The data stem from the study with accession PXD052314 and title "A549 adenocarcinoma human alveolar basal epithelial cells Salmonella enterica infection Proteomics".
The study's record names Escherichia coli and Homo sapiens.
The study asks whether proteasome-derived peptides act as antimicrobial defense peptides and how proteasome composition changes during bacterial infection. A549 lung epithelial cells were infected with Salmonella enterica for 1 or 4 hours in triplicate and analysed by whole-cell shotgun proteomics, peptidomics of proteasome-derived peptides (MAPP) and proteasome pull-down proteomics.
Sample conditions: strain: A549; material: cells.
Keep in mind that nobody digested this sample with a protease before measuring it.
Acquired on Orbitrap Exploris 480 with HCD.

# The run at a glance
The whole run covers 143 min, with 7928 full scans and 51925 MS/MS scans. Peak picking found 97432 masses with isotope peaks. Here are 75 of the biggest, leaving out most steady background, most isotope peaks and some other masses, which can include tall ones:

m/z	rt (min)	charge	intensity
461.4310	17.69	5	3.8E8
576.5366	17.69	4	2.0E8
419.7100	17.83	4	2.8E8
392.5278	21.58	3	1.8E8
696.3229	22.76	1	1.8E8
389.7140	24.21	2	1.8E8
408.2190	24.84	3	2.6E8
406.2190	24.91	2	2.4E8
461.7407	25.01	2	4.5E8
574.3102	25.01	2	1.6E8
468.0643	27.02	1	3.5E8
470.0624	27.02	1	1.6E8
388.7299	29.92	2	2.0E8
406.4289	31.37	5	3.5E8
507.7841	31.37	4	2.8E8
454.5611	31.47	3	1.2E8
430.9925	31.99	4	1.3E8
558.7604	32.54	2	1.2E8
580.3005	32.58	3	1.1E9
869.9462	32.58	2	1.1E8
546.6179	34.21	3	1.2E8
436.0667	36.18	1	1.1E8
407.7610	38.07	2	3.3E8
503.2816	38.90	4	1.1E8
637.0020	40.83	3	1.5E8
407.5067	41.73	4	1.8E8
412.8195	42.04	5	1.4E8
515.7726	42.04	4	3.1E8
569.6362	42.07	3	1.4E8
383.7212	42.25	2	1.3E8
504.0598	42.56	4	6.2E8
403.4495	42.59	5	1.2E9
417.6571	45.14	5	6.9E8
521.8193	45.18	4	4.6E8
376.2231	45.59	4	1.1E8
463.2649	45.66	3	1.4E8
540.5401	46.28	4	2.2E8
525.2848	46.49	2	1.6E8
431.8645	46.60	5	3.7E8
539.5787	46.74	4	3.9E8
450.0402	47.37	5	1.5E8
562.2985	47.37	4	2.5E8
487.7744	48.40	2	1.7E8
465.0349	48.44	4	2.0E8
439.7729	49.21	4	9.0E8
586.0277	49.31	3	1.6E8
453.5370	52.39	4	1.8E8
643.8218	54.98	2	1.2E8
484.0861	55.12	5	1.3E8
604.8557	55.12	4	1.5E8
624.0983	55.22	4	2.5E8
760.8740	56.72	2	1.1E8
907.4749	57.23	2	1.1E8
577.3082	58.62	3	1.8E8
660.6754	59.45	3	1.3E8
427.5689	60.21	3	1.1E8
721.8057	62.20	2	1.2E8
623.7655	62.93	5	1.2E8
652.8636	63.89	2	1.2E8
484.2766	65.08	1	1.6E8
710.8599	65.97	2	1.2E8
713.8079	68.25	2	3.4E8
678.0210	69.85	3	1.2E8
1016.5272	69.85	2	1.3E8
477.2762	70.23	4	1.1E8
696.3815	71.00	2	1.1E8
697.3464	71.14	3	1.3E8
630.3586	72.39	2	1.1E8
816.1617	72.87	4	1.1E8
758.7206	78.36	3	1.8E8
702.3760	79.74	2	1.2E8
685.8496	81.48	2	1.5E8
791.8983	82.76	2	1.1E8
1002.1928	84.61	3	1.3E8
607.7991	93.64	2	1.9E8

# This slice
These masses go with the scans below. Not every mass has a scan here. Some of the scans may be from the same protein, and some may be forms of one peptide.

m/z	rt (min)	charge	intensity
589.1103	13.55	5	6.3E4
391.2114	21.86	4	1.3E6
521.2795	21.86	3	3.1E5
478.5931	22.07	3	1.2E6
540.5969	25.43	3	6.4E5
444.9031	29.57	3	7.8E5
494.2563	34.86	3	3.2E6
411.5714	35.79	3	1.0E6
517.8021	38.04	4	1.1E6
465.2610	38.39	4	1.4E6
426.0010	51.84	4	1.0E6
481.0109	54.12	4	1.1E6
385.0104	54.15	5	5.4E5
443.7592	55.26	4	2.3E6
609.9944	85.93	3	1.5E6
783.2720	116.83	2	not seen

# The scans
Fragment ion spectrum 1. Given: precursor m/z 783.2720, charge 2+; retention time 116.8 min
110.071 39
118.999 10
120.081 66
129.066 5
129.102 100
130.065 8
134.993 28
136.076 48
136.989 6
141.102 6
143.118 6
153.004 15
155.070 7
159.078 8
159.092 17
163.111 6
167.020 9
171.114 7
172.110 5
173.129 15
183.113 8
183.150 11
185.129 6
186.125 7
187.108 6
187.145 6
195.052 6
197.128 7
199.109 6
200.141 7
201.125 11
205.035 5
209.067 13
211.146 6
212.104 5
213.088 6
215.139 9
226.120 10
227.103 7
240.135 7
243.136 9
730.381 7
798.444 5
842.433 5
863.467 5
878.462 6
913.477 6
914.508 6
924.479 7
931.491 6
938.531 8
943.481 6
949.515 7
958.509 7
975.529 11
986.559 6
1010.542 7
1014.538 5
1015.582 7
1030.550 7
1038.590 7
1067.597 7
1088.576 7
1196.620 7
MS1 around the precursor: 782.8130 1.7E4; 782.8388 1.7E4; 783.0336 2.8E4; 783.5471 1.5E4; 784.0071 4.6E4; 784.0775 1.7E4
Likeliest peptide: no reliable match

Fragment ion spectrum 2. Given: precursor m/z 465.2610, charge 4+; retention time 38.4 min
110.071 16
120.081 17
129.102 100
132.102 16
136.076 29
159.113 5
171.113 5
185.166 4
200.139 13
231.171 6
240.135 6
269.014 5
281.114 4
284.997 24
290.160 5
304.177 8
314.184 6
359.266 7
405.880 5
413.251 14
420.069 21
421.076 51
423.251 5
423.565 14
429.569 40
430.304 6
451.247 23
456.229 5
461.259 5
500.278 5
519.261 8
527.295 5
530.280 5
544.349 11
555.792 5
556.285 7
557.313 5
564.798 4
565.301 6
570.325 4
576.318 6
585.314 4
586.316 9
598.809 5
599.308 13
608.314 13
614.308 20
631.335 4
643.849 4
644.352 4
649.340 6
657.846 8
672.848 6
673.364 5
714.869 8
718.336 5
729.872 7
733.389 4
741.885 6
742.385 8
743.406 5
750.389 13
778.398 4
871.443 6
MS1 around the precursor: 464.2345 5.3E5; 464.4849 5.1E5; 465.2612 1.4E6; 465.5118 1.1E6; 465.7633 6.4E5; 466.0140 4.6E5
Likeliest peptide: RFFYKEKESVNAKVL
Confidence: 99%
Fragment annotation: 120.08 F immonium, 132.10 y1, 136.08 Y immonium, 231.17 y2, 304.18 b2, 314.18 NAK internal, 359.27 y3, 405.88 b9+++, 413.25 VNAK internal, 423.25 a3, 430.30 y4, 451.25 b3, 500.28 b7++, 544.35 y5, 555.79 b8-H2O++, 556.29 b8-NH3++, 564.80 b8++, 565.30 b8++ isotope, 576.32 b14+++, 586.32 a4, 599.31 b9-H2O++, 608.31 b9++, 614.31 b4, 649.34 b10-NH3++, 657.85 b10++, 714.87 b11++, 750.39 b12++, 871.44 b6

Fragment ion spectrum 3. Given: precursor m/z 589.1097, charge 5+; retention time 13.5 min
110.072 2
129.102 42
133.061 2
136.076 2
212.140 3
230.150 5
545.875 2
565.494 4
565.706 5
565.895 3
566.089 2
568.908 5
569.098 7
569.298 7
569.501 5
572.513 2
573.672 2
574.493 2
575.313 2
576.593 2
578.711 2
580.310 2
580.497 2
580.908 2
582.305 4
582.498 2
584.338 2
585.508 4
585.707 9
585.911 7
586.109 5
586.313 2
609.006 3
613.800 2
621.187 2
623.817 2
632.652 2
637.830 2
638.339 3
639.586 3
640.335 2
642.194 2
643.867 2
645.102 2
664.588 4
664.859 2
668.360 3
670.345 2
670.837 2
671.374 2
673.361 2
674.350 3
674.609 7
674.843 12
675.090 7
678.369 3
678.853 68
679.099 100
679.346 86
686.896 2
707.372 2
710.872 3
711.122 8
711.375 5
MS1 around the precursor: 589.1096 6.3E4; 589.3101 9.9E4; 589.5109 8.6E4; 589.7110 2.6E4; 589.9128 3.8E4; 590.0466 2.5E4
Likeliest peptide: not identified

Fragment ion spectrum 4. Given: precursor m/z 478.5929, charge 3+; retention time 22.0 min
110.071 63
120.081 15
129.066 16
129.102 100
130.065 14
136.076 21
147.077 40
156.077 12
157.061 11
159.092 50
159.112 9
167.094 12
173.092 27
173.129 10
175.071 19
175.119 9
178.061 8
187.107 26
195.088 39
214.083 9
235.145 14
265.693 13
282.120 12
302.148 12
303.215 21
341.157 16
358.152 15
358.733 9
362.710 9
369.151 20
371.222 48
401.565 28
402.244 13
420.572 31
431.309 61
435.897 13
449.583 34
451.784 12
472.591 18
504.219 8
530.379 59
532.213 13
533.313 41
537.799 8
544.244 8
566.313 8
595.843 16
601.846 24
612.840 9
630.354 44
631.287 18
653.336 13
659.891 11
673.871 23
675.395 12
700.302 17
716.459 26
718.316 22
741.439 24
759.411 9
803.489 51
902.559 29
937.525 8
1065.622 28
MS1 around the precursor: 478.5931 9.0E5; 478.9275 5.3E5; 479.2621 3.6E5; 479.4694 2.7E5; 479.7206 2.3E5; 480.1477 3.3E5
Likeliest peptide: SSGHYVSWVKRK
Confidence: 99%
Fragment annotation: 110.07 H immonium, 129.10 y1-H2O, 136.08 Y immonium, 147.08 a2, 157.06 b2-H2O, 159.09 W immonium, 159.11 VS-CO internal, 167.09 GH-CO internal, 175.07 b2, 187.11 VS internal, 195.09 GH internal, 214.08 b3-H2O, 265.69 y4++, 282.12 SGH internal, 303.22 y2, 341.16 a4, 358.15 GHY internal, 358.73 y5++, 369.15 b4, 401.57 y9+++, 402.24 y6++, 420.57 y10+++, 431.31 y3, 449.58 y11+++, 451.78 y7++, 472.59 p-H2O+++, 504.22 a5, 530.38 y4, 532.21 b5, 533.31 y8++, 601.85 y9++, 630.35 y10++, 631.29 b6, 673.87 y11++, 700.30 b7-H2O, 716.46 y5, 718.32 b7, 803.49 y6, 902.56 y7, 1065.62 y8

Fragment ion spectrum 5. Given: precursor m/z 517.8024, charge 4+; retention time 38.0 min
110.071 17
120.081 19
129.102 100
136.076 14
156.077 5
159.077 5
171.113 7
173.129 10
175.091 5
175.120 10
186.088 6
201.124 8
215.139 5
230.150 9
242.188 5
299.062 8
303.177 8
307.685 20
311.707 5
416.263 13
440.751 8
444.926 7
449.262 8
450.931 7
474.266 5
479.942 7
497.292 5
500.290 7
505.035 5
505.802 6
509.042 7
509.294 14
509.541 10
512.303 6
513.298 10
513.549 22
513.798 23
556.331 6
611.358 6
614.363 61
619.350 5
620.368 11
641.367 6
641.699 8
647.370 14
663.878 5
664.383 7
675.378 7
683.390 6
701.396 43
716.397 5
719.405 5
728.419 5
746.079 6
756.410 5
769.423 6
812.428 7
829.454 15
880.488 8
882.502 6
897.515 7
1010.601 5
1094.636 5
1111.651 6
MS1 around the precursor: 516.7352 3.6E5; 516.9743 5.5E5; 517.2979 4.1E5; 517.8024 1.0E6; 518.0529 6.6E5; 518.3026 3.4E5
Likeliest peptide: KLRLQEEITKQSPTLQR
Confidence: 99%
Fragment annotation: 175.12 y1, 215.14 IT internal, 230.15 TK internal, 242.19 b2, 303.18 y2, 307.69 y5++, 311.71 b5-NH3++, 416.26 y3, 440.75 b7-NH3++, 449.26 b7++, 497.29 b8-NH3++, 505.80 b8++, 513.30 p-H2O++++, 513.55 p-NH3++++, 513.80 p-NH3++++ isotope, 556.33 b9++, 614.36 y5, 647.37 y16+++, 683.39 y6-H2O, 701.40 y6, 719.41 b12-NH3++, 812.43 y7-NH3, 829.45 y7, 880.49 b7-NH3, 897.52 b7, 1010.60 b8, 1111.65 b9

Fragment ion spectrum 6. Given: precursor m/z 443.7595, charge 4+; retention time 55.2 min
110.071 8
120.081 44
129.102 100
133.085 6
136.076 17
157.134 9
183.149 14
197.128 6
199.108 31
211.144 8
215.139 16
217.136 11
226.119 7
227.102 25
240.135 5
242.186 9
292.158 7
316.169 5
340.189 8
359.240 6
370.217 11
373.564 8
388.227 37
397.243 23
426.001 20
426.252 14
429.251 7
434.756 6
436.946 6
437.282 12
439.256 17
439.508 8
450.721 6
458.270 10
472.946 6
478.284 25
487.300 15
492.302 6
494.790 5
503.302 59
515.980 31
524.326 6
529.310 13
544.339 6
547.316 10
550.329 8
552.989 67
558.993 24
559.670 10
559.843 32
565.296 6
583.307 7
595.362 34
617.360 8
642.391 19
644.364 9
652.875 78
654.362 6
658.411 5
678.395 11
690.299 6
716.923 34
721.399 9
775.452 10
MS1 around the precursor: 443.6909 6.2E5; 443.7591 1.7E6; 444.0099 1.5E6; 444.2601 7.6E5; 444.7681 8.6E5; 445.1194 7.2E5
Likeliest peptide: PELKDALKRYAGALRA
Confidence: 99%
Fragment annotation: 136.08 Y immonium, 199.11 a2, 227.10 b2, 242.19 LK internal, 292.16 b5++, 340.19 b3, 359.24 y3, 373.56 y10+++, 397.24 y11+++, 429.25 b11+++, 439.26 y8++, 439.51 p-NH3++++, 478.28 y13+++, 487.30 y5, 494.79 y9-NH3++, 503.30 y9++, 515.98 y14+++, 558.99 y15+++, 559.84 y10++, 565.30 b5-H2O, 583.31 b5, 595.36 y11++, 644.36 y12-NH3++, 652.88 y12++, 716.92 y13++, 721.40 y7

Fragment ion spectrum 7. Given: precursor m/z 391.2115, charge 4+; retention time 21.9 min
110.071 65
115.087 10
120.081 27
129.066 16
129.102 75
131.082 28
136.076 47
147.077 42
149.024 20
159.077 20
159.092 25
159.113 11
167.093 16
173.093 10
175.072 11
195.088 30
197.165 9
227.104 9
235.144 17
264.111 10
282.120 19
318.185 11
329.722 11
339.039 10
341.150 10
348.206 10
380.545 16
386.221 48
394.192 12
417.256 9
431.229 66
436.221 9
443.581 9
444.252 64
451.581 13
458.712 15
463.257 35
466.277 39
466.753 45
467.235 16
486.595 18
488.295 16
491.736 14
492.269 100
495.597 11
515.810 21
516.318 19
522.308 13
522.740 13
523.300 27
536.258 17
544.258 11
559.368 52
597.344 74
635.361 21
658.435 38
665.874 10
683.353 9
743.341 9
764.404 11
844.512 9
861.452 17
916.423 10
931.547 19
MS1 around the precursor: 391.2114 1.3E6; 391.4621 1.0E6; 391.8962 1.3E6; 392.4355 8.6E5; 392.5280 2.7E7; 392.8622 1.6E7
Against scan 4, this peptide measures about 128.06 Da heavier. Recurring here: scan 4's b2. Shifted by that mass, divided by the ion's charge: scan 4's y3 to 559.37 (y4 here), y4 to 658.44 (y5 here), y4++ to 329.72 (y5++ here), y5 to 844.51 (y6 here), y6 to 931.55 (y7 here).
Likeliest peptide: SSGHYVSWVKRKQ
Confidence: 99%
Fragment annotation: 110.07 H immonium, 129.07 y1-H2O, 136.08 Y immonium, 147.08 y1, 159.09 W immonium, 167.09 GH-CO internal, 175.07 b2, 195.09 GH internal, 264.11 SGH-H2O internal, 282.12 SGH internal, 329.72 y5++, 444.25 y10+++, 463.26 y11+++, 466.28 y7++, 492.27 y12+++, 515.81 y8++, 559.37 y4, 597.34 y9++, 658.44 y5, 665.87 y10++, 844.51 y6, 931.55 y7
Probably co-isolated: KLAPEFAKRN, 3+, precursor 391.90. Ions: 417.26 y3, 488.30 y4, 635.36 y5, 764.40 y6, 861.45 y7

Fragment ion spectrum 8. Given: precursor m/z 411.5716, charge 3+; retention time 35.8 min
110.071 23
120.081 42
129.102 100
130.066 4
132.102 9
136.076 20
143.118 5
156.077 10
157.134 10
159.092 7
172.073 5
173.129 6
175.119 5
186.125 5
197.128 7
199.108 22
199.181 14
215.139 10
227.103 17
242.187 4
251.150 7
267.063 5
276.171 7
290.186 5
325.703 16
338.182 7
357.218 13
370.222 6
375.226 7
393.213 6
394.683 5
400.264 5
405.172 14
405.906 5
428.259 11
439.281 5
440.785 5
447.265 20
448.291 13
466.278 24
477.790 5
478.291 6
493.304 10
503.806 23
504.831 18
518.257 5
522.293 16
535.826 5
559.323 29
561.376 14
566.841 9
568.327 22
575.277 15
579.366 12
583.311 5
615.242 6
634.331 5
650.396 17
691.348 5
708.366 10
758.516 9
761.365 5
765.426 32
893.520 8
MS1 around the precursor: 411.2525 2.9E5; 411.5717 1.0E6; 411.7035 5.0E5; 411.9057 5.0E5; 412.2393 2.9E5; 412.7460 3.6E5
Compared with scan 6, the neutral mass is about 539.32 Da lighter. The peaks in common include that scan's b2 and b5. Shifted by that mass, divided by the ion's charge: that scan's y10++ to 290.19 (y4++ here), y11++ to 325.70 (y5++ here), y13++ to 447.27 (y7++ here).
Likeliest peptide: PELKDALKRY
Confidence: 99%
Fragment annotation: 136.08 Y immonium, 199.11 a2, 227.10 b2, 290.19 y4++, 325.70 y5++, 338.18 y2, 447.27 y7++, 466.28 y3, 503.81 y8++, 559.32 y9-H2O++, 568.33 y9++, 579.37 y4, 583.31 b5, 650.40 y5, 765.43 y6, 893.52 y7

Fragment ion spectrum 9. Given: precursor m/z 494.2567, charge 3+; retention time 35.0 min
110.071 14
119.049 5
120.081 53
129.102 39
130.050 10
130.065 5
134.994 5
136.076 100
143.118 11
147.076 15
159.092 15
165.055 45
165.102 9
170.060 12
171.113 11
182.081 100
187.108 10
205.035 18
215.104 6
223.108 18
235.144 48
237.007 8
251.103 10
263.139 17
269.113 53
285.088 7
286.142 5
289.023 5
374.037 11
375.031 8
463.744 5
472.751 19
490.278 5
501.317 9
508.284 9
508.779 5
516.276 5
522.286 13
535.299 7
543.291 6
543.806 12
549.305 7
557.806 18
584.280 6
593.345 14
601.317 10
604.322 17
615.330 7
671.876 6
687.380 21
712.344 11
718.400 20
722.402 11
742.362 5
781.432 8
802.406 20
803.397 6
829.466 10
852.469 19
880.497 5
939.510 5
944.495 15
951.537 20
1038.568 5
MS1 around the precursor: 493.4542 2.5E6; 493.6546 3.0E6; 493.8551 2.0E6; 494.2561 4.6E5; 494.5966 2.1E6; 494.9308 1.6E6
Likeliest peptide: KEREKQMLAQGY
Confidence: 90%
Fragment annotation: 136.08 Y immonium, 182.08 y1, 263.14 b4-H2O++, 522.29 b8++, 543.29 b4, 557.81 b9++, 781.43 b6-H2O

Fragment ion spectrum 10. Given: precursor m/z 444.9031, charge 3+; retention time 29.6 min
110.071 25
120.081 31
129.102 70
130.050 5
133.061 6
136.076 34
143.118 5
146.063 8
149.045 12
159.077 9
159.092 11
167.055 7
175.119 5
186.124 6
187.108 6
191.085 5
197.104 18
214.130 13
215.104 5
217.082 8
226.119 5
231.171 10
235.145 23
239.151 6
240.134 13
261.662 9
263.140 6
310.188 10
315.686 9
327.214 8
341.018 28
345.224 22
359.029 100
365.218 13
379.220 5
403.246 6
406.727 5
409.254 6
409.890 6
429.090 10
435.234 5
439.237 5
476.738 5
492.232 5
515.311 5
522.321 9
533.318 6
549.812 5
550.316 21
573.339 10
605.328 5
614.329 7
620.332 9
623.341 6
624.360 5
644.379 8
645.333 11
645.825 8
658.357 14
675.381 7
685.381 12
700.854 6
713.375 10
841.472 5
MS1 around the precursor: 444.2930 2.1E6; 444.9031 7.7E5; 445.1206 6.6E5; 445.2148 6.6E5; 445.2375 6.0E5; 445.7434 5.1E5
Likeliest peptide: VRFFYKEKES
Confidence: 99%
Fragment annotation: 120.08 b2-NH3++, 136.08 Y immonium, 217.08 y2-H2O, 239.15 b2-NH3, 403.25 b3, 492.23 y4, 522.32 a4, 549.81 b8++, 550.32 b4, 605.33 b9-H2O++, 614.33 b9++, 620.33 y5, 685.38 a5, 713.38 b5, 841.47 b6

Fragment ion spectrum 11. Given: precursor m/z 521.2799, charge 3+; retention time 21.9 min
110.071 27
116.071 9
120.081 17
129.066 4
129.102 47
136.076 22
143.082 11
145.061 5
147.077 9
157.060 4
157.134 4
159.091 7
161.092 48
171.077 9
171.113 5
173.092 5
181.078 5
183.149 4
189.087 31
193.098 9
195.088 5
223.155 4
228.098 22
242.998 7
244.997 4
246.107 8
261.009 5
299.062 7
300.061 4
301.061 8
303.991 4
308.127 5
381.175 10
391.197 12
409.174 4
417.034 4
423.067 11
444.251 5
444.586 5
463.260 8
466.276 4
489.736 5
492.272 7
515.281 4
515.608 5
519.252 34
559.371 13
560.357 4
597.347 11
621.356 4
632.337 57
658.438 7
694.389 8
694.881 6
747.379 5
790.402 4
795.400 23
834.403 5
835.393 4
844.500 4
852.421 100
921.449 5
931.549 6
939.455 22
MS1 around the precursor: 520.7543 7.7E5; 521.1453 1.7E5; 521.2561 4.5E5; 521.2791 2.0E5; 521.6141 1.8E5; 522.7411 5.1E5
The same neutral mass as scan 7, at another charge and at about the same time. Shared peaks include that scan's y5, y6, y7, y7++, y9++, y10+++, y11+++ and y12+++.
Likeliest peptide: SSGHYVSWVKRKQ
Confidence: 99%
Fragment annotation: 110.07 H immonium, 129.07 y1-H2O, 136.08 Y immonium, 147.08 y1, 157.06 b2-H2O, 159.09 W immonium, 444.25 y10+++, 444.59 y10+++ isotope, 463.26 y11+++, 466.28 y7++, 492.27 y12+++, 515.28 p-H2O+++, 515.61 p-NH3+++, 559.37 y4, 597.35 y9++, 658.44 y5, 694.39 y11++, 844.50 y6, 931.55 y7

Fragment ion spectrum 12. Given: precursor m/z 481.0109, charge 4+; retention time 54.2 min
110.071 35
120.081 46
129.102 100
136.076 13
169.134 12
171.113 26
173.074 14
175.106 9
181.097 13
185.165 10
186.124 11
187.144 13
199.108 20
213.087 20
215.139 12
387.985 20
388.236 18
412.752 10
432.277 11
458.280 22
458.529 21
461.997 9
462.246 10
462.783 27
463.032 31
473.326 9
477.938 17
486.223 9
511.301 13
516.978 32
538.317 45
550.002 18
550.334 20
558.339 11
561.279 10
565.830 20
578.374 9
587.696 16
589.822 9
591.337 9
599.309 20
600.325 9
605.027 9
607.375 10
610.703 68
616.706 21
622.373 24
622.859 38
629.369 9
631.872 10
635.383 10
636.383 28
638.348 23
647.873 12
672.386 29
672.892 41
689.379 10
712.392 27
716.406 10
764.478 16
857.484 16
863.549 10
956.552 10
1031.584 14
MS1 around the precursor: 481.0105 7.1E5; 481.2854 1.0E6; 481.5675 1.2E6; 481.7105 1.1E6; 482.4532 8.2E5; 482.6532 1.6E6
Likeliest peptide: NEFVHINNLKLICRAH
Confidence: 90%
Fragment annotation: 110.07 H immonium, 120.08 F immonium, 477.94 y12+++, 486.22 y4, 591.34 y10++, 599.31 y5, 647.87 y11++, 712.39 y6, 716.41 y12++

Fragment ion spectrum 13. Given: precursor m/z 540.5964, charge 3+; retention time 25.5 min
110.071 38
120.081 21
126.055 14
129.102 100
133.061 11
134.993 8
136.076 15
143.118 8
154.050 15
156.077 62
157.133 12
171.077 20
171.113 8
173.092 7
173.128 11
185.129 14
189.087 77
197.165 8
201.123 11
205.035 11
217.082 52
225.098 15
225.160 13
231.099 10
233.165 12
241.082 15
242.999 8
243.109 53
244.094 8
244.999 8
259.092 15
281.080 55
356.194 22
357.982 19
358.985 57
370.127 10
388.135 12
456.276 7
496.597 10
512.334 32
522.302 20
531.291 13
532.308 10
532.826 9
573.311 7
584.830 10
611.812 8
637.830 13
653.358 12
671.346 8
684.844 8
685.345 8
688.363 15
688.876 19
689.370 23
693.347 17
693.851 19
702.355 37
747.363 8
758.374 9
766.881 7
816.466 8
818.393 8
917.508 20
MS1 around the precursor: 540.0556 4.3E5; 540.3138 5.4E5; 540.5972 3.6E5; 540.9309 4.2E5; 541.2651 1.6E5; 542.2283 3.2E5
Likeliest peptide: SEEEEVTKGKENQL
Confidence: 99%
Fragment annotation: 189.09 a2, 217.08 b2, 356.19 y3-H2O, 370.13 EEE-H2O internal, 388.14 EEE internal, 573.31 y10++, 637.83 y11++, 671.35 y6-NH3, 688.36 y6, 693.35 y12-H2O++, 693.85 y12-NH3++, 702.36 y12++, 758.37 y13-NH3++, 766.88 y13++, 816.47 y7, 917.51 y8

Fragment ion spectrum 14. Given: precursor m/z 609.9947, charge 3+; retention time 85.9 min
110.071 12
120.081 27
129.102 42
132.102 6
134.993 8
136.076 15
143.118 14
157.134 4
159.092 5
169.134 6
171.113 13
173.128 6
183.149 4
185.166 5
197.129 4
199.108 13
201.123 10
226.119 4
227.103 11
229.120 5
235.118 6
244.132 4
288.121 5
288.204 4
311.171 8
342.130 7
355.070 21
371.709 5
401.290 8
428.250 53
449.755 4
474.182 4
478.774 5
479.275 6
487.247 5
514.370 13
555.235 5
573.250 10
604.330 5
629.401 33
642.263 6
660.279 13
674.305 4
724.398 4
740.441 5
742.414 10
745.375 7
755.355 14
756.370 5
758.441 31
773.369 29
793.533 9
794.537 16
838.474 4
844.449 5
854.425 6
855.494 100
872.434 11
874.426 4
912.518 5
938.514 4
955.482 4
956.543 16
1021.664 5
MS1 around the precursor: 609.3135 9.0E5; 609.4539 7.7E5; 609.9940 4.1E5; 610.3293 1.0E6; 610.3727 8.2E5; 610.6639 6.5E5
Likeliest peptide: DDDKVSIVTPEDILRL
Confidence: 99%
Fragment annotation: 132.10 y1, 171.11 TP-CO internal, 173.13 SI-CO internal, 199.11 TP internal, 201.12 SI internal, 227.10 PE internal, 229.12 DI internal, 244.13 DK internal, 288.20 y2, 342.13 PED internal, 401.29 y3, 428.25 y7++, 474.18 b4, 478.77 y8++, 479.28 y8++ isotope, 487.25 b9++, 514.37 y4, 555.24 b5-H2O, 573.25 b5, 629.40 y5, 660.28 b6, 724.40 PEDILR internal, 745.38 a7, 755.36 b7-H2O, 758.44 y6, 773.37 b7, 838.47 y7-NH3, 854.43 b8-H2O, 855.49 y7, 872.43 b8, 955.48 b9-H2O, 956.54 y8

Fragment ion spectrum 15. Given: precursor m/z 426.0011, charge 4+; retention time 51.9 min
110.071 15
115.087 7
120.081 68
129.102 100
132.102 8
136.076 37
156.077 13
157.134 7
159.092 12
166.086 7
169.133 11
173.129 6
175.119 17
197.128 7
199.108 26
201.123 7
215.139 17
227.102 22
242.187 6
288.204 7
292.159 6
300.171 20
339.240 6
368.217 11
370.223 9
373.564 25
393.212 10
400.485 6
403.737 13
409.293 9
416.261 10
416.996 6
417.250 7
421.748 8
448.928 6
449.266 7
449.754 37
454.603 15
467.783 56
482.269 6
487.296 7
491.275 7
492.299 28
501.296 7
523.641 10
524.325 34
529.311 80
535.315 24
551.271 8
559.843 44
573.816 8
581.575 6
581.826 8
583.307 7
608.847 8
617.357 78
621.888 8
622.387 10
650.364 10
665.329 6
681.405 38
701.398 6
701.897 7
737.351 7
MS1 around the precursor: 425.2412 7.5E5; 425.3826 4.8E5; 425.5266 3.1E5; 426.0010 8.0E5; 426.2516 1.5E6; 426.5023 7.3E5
Relative to scan 6, the neutral mass is about 71.03 Da lighter. Recurring here: that scan's b2, b5 and b5++. Moved by the same mass, divided by the ion's charge: that scan's y3 to 288.20 (y2 here), y5 to 416.26 (y4 here), y7 to 650.36 (y6 here), y8++ to 403.74 (y7++ here), y9++ to 467.78 (y8++ here).
Likeliest peptide: PELKDALKRYAGALR
Confidence: 99%
Fragment annotation: 136.08 Y immonium, 175.12 y1, 199.11 a2, 227.10 b2, 242.19 LK internal, 288.20 y2, 292.16 b5++, 373.56 y10+++, 403.74 y7++, 416.26 y4, 421.75 p-NH3++++, 454.60 y12+++, 467.78 y8++, 487.30 y5, 492.30 y13+++, 524.33 y9++, 535.32 y14+++, 559.84 y10++, 583.31 b5, 608.85 y11-NH3++, 617.36 y11++, 650.36 y6, 681.41 y12++

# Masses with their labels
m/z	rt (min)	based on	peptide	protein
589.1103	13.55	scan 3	unknown	-
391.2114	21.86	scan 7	SSGHYVSWVKRKQ	USP14
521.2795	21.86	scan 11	SSGHYVSWVKRKQ	USP14
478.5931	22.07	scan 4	SSGHYVSWVKRK	USP14
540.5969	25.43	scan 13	SEEEEVTKGKENQL	USP14
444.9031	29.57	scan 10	VRFFYKEKES	USP14
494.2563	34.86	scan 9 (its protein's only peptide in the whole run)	KEREKQMLAQGY	ENOSF1 (rests on one peptide)
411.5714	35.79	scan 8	PELKDALKRY	USP14
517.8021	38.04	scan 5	KLRLQEEITKQSPTLQR	USP14
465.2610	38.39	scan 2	RFFYKEKESVNAKVL	USP14
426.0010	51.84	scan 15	PELKDALKRYAGALR	USP14
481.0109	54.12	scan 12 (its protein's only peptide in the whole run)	NEFVHINNLKLICRAH	PPP6C (rests on one peptide)
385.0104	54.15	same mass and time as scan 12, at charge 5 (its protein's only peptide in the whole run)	NEFVHINNLKLICRAH	PPP6C (rests on one peptide)
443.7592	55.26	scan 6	PELKDALKRYAGALRA	USP14
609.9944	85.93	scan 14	DDDKVSIVTPEDILRL	USP14
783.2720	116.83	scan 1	unknown	-

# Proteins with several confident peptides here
- Scans 2, 4, 5, 6, 7, 8, 10, 11, 13, 14 and 15: 10 peptides of Ubiquitin carboxyl-terminal hydrolase 14 (USP14, P54578). These scans cover residues 127-142, 260-273, 291-307, 329-344, 432-444 and 451-466 of its 494 residues.